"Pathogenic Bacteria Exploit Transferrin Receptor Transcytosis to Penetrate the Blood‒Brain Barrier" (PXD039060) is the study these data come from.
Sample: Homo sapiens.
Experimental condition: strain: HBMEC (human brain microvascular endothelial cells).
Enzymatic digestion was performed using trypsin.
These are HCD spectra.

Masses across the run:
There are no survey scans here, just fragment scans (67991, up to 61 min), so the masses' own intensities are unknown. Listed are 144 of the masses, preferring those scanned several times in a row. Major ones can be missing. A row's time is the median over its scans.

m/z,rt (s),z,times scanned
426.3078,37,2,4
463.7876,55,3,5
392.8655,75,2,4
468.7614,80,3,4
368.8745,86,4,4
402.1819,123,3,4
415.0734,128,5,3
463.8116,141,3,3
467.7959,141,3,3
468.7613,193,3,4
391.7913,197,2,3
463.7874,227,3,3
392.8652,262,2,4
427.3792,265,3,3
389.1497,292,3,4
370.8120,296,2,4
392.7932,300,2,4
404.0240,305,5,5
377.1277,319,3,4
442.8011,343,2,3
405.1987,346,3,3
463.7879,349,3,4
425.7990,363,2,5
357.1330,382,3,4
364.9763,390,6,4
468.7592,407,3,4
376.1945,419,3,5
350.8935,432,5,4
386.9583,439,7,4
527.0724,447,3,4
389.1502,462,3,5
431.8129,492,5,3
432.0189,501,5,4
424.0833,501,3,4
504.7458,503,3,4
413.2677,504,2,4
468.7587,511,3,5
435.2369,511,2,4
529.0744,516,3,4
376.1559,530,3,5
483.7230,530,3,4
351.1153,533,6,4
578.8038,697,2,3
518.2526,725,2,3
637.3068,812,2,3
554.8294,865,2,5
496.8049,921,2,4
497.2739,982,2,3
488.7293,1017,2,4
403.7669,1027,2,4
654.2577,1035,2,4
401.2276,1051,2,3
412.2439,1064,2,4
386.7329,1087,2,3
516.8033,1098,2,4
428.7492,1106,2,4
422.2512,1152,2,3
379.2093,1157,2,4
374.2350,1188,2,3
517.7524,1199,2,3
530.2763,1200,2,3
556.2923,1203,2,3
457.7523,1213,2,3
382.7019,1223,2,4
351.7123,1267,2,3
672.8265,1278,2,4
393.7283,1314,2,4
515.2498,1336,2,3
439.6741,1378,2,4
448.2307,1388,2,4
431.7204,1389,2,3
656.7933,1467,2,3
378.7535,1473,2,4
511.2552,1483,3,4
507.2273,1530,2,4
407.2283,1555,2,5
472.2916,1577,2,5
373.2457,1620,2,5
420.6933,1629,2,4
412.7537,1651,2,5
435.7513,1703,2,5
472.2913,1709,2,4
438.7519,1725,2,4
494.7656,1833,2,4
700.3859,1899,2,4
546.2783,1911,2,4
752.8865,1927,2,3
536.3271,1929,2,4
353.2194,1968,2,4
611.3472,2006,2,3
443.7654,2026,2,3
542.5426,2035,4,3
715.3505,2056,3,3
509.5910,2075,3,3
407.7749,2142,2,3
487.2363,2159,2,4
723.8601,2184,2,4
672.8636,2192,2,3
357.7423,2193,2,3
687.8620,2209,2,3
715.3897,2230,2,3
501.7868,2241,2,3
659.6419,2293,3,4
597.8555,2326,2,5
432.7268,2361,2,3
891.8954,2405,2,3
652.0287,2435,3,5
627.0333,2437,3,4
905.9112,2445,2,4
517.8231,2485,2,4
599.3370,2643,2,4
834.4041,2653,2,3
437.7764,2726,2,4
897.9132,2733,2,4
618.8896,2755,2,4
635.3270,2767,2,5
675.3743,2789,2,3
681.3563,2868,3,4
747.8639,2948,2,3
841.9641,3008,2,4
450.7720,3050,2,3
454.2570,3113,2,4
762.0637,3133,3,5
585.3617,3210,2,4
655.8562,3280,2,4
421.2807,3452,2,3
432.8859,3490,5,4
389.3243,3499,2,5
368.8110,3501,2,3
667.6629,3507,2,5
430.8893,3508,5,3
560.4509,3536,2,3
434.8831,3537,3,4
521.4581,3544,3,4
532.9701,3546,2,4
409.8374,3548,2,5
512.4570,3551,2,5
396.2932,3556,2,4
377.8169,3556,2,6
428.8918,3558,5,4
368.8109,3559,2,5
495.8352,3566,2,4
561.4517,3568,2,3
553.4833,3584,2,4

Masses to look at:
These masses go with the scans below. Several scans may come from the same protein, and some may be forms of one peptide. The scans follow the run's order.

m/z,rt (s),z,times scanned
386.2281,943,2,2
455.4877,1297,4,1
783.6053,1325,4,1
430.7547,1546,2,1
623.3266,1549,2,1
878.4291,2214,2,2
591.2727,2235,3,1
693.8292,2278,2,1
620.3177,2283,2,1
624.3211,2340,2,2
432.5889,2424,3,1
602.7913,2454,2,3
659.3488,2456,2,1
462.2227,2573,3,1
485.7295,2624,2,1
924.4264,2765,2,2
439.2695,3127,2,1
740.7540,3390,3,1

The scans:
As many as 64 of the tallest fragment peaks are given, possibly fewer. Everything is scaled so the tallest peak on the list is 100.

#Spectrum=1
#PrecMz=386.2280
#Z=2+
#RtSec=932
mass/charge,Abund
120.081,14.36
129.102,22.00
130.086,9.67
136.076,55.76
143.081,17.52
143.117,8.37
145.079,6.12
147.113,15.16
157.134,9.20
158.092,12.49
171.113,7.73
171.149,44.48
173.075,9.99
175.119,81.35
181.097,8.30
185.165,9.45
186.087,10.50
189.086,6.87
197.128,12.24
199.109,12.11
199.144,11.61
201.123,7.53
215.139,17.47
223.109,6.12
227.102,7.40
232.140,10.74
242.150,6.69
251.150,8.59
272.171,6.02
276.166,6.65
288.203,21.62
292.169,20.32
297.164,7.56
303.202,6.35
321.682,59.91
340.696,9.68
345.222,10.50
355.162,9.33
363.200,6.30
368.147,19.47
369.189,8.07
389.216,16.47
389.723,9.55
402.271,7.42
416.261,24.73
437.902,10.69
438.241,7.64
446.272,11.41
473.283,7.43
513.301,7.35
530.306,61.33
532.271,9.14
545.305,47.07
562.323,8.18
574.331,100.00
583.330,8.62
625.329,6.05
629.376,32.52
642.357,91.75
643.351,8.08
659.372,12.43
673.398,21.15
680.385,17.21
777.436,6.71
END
Marked peaks: 175.12 y1 +R | 232.14 y2 +G | 345.22 y3 +L | 473.28 y4 +Q | 530.31 y5 +G | 629.38 y6 +V | 143.08 b2 +AA | 242.15 b3 +V | 158.09 y1-NH3
Top hit: AAVGQLGR - 90% / GIAGQVAR - 5%
Another sequence also explains some of the peaks.

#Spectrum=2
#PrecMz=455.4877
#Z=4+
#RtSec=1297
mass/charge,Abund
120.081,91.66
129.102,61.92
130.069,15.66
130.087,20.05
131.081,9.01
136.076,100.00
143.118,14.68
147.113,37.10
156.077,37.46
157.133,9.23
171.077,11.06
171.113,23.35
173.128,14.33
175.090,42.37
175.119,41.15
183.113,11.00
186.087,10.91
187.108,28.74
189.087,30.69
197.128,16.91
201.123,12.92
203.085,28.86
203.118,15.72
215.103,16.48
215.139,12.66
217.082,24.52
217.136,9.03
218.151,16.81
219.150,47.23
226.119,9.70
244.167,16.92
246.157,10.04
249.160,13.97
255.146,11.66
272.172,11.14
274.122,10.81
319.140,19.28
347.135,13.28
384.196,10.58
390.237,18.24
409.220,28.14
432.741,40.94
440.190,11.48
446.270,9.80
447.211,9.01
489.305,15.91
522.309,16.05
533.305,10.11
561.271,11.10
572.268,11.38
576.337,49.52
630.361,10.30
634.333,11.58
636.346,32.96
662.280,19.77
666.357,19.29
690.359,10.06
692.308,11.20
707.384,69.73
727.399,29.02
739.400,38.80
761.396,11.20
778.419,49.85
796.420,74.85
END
Marked peaks: 147.11 y1 +K | 727.40 y7 | 572.27 b5 | 129.10 y1-H2O | 130.09 y1-NH3 | 226.12 b2-H2O | 120.08 F immonium
Top hit: KDVNDTGSFKPPEVASK - 60% / VPGGEDKSINAFRETAK - 10%
Another sequence also explains some of the peaks.

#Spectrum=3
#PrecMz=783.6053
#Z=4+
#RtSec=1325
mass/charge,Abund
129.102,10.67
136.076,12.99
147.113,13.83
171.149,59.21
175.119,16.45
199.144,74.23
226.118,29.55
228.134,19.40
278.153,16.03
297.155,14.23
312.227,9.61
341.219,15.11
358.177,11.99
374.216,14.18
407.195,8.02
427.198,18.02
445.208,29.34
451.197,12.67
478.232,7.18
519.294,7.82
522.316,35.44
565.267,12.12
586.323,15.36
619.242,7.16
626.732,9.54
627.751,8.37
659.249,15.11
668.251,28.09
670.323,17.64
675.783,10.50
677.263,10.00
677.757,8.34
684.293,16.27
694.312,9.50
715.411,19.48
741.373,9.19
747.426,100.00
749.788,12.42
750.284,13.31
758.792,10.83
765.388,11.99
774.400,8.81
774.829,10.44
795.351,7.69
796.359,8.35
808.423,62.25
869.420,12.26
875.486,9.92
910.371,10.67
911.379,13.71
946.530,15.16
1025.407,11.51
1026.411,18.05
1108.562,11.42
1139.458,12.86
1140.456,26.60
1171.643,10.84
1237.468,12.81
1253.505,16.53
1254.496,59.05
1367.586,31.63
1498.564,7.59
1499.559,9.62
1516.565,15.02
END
Marked peaks: 175.12 y1 +R | 522.32 y4 +PIH | 747.43 y6 +PQ | 374.22 y6^2 | 875.49 y7 +Q | 946.53 y8 +A | 1171.64 y10 +PQ | 586.32 y10^2 | 808.42 y14^2 | 626.73 b11^2 | 677.26 b12^2 +T | 1516.57 b13 +Y | 758.79 b13^2 | 668.25 b12-H2O^2 | 1498.56 b13-H2O | 1499.56 b13-NH3 | 749.79 b13-H2O^2 | 750.28 b13-NH3^2 | 297.16 internal-PQA | 358.18 internal-YPP | 445.21 internal-PPYS | 670.32 internal-PPYSPQ | 136.08 Y immonium
Top hit: EDSSGMHHENQTYPPYSPQAQPQPIHR - 90%

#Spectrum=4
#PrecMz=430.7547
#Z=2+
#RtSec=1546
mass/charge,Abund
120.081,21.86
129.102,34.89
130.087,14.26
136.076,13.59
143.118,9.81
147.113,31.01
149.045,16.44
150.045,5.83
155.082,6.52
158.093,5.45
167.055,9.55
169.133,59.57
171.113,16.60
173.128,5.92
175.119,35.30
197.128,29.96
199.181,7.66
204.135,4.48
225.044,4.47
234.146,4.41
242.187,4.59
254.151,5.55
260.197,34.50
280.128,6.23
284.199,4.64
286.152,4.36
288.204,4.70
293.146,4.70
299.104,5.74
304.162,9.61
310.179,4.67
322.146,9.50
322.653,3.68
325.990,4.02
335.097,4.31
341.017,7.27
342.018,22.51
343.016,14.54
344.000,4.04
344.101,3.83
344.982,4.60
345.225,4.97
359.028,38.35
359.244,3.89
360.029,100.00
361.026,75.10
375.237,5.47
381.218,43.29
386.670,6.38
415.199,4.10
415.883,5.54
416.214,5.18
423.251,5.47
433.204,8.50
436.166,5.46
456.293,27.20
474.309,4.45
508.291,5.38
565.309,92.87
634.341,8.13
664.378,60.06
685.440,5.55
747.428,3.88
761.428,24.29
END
Marked peaks: 175.12 y1 +R | 288.20 y2 +I | 345.23 y3 +G | 508.29 y4 +Y | 565.31 y5 +G | 664.38 y6 +V | 761.43 y7 +P | 381.22 y7^2 | 197.13 b2 +VP | 158.09 y1-NH3 | 169.13 a2 | 254.15 internal-PVG | 136.08 Y immonium
Top hit: VPVGYGIR - 99%

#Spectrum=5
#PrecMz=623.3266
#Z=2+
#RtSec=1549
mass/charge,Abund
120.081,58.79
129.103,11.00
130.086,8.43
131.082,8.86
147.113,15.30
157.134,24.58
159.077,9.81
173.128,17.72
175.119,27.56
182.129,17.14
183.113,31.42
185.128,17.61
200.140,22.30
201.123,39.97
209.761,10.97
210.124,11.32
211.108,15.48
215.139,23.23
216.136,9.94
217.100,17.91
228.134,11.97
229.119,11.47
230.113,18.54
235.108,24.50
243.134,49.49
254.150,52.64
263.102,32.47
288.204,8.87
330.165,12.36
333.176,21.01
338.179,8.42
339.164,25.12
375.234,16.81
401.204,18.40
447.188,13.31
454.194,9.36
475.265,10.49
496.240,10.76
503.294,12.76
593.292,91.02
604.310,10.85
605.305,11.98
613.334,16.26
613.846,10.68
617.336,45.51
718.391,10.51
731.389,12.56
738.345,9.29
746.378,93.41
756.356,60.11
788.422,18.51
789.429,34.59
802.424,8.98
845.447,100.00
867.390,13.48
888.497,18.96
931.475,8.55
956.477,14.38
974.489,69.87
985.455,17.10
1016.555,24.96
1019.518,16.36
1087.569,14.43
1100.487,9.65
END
Marked peaks: 175.12 y1 +R | 288.20 y2 +L | 375.23 y3 +S | 503.29 y4 +Q | 617.34 y5 +N | 746.38 y6 +E | 845.45 y7 +V | 974.49 y8 +E | 1087.57 y9 +L | 159.08 b2 +AS | 401.20 b4 +LE | 956.48 y8-H2O | 254.15 b3-H2O | 131.08 a2 | 330.17 internal-SLE
Top hit: ASLEVENQSLR - 99%

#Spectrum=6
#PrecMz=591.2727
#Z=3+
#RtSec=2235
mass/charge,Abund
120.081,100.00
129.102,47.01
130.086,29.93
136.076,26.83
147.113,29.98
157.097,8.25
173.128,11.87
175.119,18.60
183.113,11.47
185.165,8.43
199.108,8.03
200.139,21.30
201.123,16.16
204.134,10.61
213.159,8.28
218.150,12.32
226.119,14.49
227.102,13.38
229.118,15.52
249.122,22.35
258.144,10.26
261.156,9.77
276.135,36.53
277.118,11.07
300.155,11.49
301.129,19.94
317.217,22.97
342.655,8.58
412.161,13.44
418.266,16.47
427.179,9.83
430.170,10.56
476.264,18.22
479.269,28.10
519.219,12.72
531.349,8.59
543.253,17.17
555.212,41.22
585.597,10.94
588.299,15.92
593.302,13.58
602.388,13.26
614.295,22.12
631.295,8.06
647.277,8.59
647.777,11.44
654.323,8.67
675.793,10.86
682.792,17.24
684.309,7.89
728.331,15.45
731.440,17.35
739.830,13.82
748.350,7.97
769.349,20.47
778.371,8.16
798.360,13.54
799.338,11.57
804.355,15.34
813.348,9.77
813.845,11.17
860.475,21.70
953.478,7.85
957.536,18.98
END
Marked peaks: 147.11 y1 +K | 261.16 y2 +N | 748.35 y13^2 | 277.12 b2 +FE | 555.21 b9^2 | 647.28 b11^2 +IA | 682.79 b12^2 +A | 813.35 b14^2 +FN | 129.10 y1-H2O | 130.09 y1-NH3 | 739.83 y13-NH3^2 | 804.36 b14-H2O^2 | 249.12 a2 | 585.60 p-NH3^3 | 300.16 internal-DIA | 120.08 F immonium | 647.78 b11^2 M+1 | 813.85 b14^2 M+1
Top hit: FEEHVQSVDIAAFNK, carrying a calcium ion in place of two protons (+37.947 Da) at an undetermined site - 40%

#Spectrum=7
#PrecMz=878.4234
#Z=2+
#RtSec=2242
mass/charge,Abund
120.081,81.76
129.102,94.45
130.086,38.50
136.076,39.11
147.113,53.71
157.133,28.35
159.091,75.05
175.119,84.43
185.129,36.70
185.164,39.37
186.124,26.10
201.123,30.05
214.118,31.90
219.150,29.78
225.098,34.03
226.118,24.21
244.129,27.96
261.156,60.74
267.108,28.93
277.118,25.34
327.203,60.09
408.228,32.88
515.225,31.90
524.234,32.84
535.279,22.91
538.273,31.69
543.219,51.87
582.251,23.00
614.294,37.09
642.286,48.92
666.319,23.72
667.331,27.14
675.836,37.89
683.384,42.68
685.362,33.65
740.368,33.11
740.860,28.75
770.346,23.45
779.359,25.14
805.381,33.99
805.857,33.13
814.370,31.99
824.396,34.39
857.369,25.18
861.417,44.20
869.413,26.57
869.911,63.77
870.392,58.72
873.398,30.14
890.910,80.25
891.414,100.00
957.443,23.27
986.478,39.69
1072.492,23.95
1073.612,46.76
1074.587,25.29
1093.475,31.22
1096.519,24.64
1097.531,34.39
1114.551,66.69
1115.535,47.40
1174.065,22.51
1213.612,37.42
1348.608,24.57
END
Marked peaks: 147.11 y1 +K | 261.16 y2 +N | 408.23 y3 +F | 986.48 y9 | 1114.55 y10 +Q | 1213.61 y11 +V | 675.84 y12^2 +H | 740.37 y13^2 +E | 277.12 b2 +FE | 543.22 b4 +EH | 642.29 b5 +V | 770.35 b6 +Q | 857.37 b7 +S | 1093.48 b9 +VD(na) | 1348.61 b12 +IAA | 805.38 b14^2 +FN | 129.10 y1-H2O | 130.09 y1-NH3 | 244.13 y2-NH3 | 1096.52 y10-H2O | 1097.53 y10-NH3 | 667.33 y12-NH3^2 | 515.23 a4 | 614.29 a5 | 869.41 p-H2O^2 | 869.91 p-NH3^2 | 120.08 F immonium
Top hit: FEEHVQSVDIAAFNK plus a sodium ion in place of a proton (+21.982 Da), site not determined - 90%

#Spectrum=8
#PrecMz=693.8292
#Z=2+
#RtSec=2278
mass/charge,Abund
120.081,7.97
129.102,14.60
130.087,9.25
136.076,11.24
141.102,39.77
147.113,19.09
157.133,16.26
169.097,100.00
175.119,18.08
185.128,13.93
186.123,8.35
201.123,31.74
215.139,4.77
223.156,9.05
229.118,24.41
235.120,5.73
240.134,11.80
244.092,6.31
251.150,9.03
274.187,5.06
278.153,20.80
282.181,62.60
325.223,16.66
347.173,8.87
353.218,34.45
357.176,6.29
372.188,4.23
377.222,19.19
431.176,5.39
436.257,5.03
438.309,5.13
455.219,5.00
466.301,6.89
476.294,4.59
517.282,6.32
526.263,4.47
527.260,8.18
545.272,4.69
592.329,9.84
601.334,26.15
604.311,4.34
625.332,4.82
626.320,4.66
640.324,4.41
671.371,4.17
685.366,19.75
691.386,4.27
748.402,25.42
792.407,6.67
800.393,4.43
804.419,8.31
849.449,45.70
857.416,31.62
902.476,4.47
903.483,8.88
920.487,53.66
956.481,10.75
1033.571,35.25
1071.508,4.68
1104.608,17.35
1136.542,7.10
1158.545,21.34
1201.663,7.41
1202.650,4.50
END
Marked peaks: 175.12 y1 +R | 685.37 y5 | 800.39 y6 +D | 857.42 y7 +G | 956.48 y8 +V | 1071.51 y9 +D | 1158.55 y10 +S | 229.12 b2 +VE | 431.18 b4 +SD | 201.12 a2 | 120.08 F immonium | 136.08 Y immonium
Top hit: VESDVGDSFYIR - 99%

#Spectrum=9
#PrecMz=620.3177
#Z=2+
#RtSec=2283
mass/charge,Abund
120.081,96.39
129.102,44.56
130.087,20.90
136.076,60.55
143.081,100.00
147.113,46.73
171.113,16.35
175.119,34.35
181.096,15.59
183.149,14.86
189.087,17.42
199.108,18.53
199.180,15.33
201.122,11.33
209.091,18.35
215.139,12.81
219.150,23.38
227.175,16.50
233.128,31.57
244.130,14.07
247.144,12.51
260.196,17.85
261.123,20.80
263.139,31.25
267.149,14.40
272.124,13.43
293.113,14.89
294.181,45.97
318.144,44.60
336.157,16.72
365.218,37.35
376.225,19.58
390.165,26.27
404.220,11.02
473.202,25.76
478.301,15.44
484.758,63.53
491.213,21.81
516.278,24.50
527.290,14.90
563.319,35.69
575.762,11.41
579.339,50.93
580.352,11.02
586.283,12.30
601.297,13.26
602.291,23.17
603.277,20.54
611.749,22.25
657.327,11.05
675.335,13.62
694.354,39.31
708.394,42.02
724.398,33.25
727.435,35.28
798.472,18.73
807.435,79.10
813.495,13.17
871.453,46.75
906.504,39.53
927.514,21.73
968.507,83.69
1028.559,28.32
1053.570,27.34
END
Marked peaks: 147.11 y1 +K | 294.18 y2 +F | 365.22 y3 +A | 478.30 y4 +I | 708.39 y6 +ET | 871.45 y7 +Y | 968.51 y8 +P | 484.76 y8^2 | 143.08 b2 +AA | 272.12 b3 +E | 129.10 y1-H2O | 130.09 y1-NH3 | 244.13 a3 | 390.17 internal-EPY | 491.21 internal-PYET | 675.34 internal-PYETIA | 120.08 F immonium | 136.08 Y immonium
Top hit: AAEPYETIAFK - 99%

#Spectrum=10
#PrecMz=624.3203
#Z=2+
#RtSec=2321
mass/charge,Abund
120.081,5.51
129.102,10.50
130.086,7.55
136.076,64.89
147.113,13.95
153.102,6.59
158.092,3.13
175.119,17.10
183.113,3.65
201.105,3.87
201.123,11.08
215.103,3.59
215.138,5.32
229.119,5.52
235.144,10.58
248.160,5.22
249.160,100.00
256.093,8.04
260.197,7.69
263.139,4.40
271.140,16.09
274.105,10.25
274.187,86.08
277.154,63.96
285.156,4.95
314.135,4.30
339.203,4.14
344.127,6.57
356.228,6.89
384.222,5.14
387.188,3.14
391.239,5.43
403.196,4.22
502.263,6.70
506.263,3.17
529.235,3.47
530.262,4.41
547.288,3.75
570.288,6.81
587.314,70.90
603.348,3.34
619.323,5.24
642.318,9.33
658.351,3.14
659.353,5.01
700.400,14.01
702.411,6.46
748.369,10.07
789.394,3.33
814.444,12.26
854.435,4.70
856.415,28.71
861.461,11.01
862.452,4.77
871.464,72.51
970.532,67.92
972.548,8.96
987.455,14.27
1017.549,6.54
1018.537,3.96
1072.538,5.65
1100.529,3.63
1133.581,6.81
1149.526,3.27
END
Marked peaks: 147.11 y1 +K | 248.16 y2 +T | 619.32 y5 +EEI | 748.37 y6 +E | 861.46 y7 +L | 274.11 b3 +GTD | 387.19 b4 +L | 129.10 y1-H2O | 130.09 y1-NH3 | 1072.54 y9-NH3 | 256.09 b3-H2O
Top hit: GTDLLEEEITK - 75%

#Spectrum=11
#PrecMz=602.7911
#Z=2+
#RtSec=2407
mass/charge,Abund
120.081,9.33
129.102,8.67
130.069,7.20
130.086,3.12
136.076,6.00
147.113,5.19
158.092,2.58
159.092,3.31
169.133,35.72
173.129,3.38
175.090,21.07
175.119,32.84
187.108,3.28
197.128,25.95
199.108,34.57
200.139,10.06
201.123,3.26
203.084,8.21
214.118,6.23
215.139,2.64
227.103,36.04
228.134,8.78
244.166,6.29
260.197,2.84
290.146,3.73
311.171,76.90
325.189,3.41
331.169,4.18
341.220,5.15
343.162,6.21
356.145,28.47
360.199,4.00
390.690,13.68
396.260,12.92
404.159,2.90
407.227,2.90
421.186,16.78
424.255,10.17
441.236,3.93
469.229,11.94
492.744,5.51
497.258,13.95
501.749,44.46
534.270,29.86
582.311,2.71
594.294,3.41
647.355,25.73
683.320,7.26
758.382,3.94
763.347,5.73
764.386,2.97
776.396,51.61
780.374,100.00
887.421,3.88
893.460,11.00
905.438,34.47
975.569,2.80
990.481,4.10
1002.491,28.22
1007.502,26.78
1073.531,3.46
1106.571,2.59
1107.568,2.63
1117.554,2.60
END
Marked peaks: 175.12 y1 +R | 290.15 y2 +D | 421.19 y3 +M | 534.27 y4 +I | 647.36 y5 +I | 776.40 y6 +E | 905.44 y7 +E | 1002.49 y8 +P | 501.75 y8^2 | 1073.53 y9 +A | 203.08 b2 +MA | 158.09 y1-NH3 | 404.16 y3-NH3 | 758.38 y6-H2O | 887.42 y7-H2O | 492.74 y8-H2O^2 | 175.09 a2 | 356.15 internal-PEE | 469.23 internal-PEEI | 582.31 internal-PEEII
Top hit: MAPEEIIMDR - 99%

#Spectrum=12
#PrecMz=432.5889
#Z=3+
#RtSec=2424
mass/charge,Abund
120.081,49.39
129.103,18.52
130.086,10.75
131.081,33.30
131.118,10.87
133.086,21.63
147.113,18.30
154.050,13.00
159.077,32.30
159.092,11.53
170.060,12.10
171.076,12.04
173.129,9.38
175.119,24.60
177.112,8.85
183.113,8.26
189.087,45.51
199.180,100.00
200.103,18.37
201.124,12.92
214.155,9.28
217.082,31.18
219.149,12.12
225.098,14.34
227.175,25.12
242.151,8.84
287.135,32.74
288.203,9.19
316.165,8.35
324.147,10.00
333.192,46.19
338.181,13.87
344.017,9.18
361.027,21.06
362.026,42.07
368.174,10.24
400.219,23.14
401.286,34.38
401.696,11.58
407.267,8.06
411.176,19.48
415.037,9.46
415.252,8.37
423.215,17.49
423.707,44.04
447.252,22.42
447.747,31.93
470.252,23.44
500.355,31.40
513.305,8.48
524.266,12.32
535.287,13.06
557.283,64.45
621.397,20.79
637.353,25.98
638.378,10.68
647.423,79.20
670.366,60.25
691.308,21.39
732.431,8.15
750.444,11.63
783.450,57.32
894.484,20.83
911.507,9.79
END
Marked peaks: 147.11 y1 +K | 333.19 y2 +W | 470.25 y3 +H | 557.28 y4 +S | 670.37 y5 +I | 783.45 y6 +L | 911.51 y7 +Q | 535.29 y9^2 +SA | 227.18 b2 +IL | 513.31 b5 +SAQ | 129.10 y1-H2O | 130.09 y1-NH3 | 316.17 y2-NH3 | 894.48 y7-NH3 | 447.25 y7-H2O^2 | 447.75 y7-NH3^2 | 199.18 a2 | 287.14 internal-SAQ | 338.18 internal-ISH | 400.22 internal-LSAQ | 411.18 internal-SHW | 159.09 W immonium
Top hit: ILSAQLISHWK - 99%

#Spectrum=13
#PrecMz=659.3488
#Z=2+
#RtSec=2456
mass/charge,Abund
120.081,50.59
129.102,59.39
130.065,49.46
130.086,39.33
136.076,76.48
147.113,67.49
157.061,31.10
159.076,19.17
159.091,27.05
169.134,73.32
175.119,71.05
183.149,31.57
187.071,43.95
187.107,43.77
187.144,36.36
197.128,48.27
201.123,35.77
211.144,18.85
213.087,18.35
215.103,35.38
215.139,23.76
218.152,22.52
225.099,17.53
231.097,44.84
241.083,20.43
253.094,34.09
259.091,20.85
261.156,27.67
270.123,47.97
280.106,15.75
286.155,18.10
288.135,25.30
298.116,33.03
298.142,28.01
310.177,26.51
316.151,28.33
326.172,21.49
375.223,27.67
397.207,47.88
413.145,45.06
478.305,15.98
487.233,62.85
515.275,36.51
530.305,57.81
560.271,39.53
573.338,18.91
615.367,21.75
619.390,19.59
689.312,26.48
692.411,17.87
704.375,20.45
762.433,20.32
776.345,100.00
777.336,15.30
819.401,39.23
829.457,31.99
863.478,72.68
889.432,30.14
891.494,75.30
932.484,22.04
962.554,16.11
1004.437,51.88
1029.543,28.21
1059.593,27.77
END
Marked peaks: 147.11 y1 +K | 218.15 y2 +A | 478.31 y4 +FL | 615.37 y5 +H | 762.43 y6 +F | 863.48 y7 +T | 962.55 y8 +V | 1059.59 y9 +P | 530.31 y9^2 | 259.09 b2 +EE | 129.10 y1-H2O | 130.09 y1-NH3 | 201.12 y2-NH3 | 241.08 b2-H2O | 231.10 a2 | 326.17 internal-EPV | 120.08 F immonium
Top hit: EEPVTFHFLAK - 99%

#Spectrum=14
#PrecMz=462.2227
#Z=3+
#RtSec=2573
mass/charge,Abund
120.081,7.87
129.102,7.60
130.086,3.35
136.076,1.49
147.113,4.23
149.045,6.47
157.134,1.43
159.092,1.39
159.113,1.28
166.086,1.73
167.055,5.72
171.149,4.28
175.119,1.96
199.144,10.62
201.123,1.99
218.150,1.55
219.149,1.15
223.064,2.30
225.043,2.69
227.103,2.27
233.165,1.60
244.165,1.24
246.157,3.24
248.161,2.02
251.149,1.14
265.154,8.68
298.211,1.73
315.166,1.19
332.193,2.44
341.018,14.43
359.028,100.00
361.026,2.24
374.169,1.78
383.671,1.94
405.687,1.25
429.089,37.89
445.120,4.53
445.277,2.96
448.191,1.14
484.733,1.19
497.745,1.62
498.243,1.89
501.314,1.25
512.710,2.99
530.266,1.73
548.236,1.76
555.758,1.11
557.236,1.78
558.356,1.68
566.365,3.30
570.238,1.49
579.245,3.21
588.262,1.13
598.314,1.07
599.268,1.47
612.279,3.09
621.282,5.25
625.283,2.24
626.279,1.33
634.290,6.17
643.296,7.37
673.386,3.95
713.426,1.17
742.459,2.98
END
Marked peaks: 147.11 y1 +K | 248.16 y2 +T | 643.30 y11^2 | 130.09 y1-NH3 | 497.75 y8-H2O^2 | 498.24 y8-NH3^2 | 555.76 y9-NH3^2 | 634.29 y11-H2O^2 | 129.10 a2
Top hit: VGTDLLEEEITK, carrying a calcium ion in place of two protons (+37.947 Da) at an undetermined site - 35%

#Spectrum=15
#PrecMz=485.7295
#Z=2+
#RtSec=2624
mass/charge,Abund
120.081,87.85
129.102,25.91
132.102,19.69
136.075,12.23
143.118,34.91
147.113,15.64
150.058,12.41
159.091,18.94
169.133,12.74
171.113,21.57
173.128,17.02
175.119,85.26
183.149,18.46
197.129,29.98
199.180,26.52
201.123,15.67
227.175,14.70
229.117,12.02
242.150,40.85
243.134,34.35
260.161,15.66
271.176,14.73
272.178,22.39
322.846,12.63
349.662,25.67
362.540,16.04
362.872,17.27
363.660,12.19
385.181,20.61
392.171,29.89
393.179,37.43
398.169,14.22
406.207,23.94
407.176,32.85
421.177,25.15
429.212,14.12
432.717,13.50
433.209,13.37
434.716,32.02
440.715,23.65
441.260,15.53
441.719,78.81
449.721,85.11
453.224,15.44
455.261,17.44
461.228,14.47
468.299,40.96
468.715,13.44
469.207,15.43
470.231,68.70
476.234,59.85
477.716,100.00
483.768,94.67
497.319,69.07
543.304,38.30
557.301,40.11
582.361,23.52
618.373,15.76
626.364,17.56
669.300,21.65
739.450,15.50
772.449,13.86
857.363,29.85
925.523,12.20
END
Marked peaks: 175.12 y1 +R | 453.22 y3 +MF | 669.30 y5 +TD | 857.36 y7 +GM | 171.11 b2 +LG | 143.12 a2 | 120.08 F immonium
Top hit: LGMTDMFR - 55%

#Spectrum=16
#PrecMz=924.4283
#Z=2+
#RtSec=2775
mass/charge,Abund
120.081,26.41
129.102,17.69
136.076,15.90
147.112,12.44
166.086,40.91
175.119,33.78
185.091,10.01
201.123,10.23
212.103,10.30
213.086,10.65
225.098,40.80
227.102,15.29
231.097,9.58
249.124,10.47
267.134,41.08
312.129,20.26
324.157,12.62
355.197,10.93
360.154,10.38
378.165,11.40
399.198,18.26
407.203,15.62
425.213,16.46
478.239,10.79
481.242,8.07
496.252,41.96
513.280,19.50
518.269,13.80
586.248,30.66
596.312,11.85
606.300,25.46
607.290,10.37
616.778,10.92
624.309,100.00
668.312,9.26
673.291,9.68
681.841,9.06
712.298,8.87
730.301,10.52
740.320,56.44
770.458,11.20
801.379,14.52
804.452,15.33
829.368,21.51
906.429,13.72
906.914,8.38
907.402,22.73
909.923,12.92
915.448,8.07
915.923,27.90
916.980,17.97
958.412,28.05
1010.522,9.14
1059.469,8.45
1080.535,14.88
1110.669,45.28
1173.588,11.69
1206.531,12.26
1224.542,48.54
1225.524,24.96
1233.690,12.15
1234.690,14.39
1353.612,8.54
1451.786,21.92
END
Marked peaks: 166.09 y1 +F | 267.13 y2 +T | 1224.54 y11 | 225.10 b2 +SH | 312.13 b3 +S | 425.21 b4 +L | 496.25 b5 +A | 624.31 b6 +Q | 1353.61 b13 | 249.12 y2-H2O | 378.17 y3-H2O | 1206.53 y11-H2O | 407.20 b4-H2O | 478.24 b5-H2O | 606.30 b6-H2O | 596.31 a6 | 201.12 internal-SL | 213.09 internal-ET-H2O | 227.10 internal-PE | 231.10 internal-ET | 324.16 internal-PPE | 586.25 internal-PPEFD | 120.08 F immonium
Top hit: SHSLAQPPEFDSGVETF - 99%

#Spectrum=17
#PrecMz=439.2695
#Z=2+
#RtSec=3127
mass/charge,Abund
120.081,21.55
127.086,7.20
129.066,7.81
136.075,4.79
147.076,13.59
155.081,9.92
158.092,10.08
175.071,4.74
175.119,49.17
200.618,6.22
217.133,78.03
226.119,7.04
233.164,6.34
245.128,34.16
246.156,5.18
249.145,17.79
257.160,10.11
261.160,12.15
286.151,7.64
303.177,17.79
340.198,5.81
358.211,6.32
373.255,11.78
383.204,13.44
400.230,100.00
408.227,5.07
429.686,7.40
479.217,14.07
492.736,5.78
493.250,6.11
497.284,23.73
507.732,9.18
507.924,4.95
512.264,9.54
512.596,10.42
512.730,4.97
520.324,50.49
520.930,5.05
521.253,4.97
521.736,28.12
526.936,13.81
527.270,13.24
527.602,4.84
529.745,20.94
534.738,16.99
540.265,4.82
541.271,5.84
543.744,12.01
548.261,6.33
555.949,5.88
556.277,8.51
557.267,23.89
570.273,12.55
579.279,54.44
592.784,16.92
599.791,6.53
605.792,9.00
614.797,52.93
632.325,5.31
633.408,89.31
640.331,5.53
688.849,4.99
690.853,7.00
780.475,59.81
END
Marked peaks: 175.12 y1 +R | 373.26 y3 +VV | 520.32 y4 +F | 633.41 y5 +L | 780.48 y6 +F | 245.13 b2 +PF | 358.21 b3 +L | 158.09 y1-NH3 | 257.16 y2-NH3 | 340.20 b3-H2O | 217.13 a2 | 408.23 internal-FLF | 120.08 F immonium
Top hit: PFLFVVR - 98%

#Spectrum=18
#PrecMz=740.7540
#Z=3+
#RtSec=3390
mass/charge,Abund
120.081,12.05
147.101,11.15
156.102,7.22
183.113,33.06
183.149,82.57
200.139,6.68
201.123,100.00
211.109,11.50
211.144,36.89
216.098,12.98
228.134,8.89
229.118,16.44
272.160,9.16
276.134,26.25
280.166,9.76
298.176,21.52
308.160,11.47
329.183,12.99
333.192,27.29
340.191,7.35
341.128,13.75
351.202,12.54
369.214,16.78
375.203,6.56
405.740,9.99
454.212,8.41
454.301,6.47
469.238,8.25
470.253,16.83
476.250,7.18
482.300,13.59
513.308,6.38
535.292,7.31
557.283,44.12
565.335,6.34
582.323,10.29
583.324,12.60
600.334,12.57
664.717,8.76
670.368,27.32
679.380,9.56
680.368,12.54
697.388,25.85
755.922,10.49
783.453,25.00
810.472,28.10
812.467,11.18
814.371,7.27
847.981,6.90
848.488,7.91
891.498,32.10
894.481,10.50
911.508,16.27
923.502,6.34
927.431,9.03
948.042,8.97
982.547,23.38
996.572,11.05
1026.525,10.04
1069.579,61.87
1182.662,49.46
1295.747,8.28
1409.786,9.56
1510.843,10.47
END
Against scan 12, this peptide measures about 924.50 Da heavier. Shared peaks include scan 12's y2, y3, y4, y5, y6, y7 and y9^2.
Marked peaks: 333.19 y2 +WK | 470.25 y3 +H | 557.28 y4 +S | 670.37 y5 +I | 783.45 y6 +L | 911.51 y7 +Q | 982.55 y8 +A | 1069.58 y9 +S | 535.29 y9^2 | 1182.66 y10 +L | 1295.75 y11 +I | 1409.79 y12 +N | 1510.84 y13 +T | 755.92 y13^2 | 812.47 y14^2 +L | 847.98 y15^2 +A | 891.50 y16^2 +S | 948.04 y17^2 +L | 996.57 y18^2 +P | 664.72 y18^3 | 229.12 b2 +EV | 894.48 y7-NH3 | 583.32 y10-NH3^2 | 211.11 b2-H2O | 308.16 b3-H2O | 201.12 a2 | 298.18 a3 | 183.15 internal-PL-CO | 200.14 internal-NI-CO | 211.14 internal-PL | 216.10 internal-TN | 228.13 internal-NI | 272.16 internal-LSA | 329.18 internal-LTN | 369.21 internal-PLSA | 482.30 internal-PLSAL | 848.49 y15^2 M+1
Top hit: EVPLSALTNILSAQLISHWK - 99%

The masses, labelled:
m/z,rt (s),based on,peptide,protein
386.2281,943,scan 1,AAVGQLGR,PML
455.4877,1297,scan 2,KDVNDTGSFKPPEVASK (uncertain),"TJP1, if the peptide is right"
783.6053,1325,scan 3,EDSSGMHHENQTYPPYSPQAQPQPIHR,TJP1
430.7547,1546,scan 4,VPVGYGIR,EEF1D
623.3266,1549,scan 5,ASLEVENQSLR,EEF1D
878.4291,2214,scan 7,FEEHVQSVDIAAFNK with a sodium ion in place of a proton (+21.982 Da) (unlocalised),EEF1D
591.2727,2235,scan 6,FEEHVQSVDIAAFNK + a calcium ion in place of two protons (+37.947 Da) (site open) (only a guess),"EEF1D, if the peptide is right"
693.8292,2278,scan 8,VESDVGDSFYIR,TJP1
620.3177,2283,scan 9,AAEPYETIAFK,SF3A2
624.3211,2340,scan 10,GTDLLEEEITK (uncertain),"EEF1D, if the peptide is right"
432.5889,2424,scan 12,ILSAQLISHWK,SERPINE1
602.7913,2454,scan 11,MAPEEIIMDR,SERPINE1
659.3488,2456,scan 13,EEPVTFHFLAK,NF2
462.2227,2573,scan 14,VGTDLLEEEITK with a calcium ion in place of two protons (+37.947 Da) (unlocalised) (only a guess),"EEF1D, if the peptide is right"
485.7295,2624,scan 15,LGMTDMFR (uncertain),"SERPINE1, if the peptide is right"
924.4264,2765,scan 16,SHSLAQPPEFDSGVETF,TJP1
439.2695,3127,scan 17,PFLFVVR,SERPINE1
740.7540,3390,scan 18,EVPLSALTNILSAQLISHWK,SERPINE1

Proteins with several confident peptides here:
- Scans 3, 8 and 16: 3 peptides of Tight junction protein 1 (TJP1, Q07157). These scans cover residues 511-522, 883-909 and 1577-1593 of its 1748 residues. Scan 2 may belong here too.
- Scans 4, 5 and 7: 3 peptides of Elongation factor 1-delta (EEF1D, P29692). These scans cover residues 85-95, 234-241 and 266-280 of its 281 residues. Scans 6, 10 and 14 may belong here too.
- Scans 11, 12, 17 and 18: 4 peptides of Plasminogen activator inhibitor 1 (SERPINE1, P05121). These scans cover residues 267-286 and 370-386 of its 402 residues. Scan 15 may belong here too.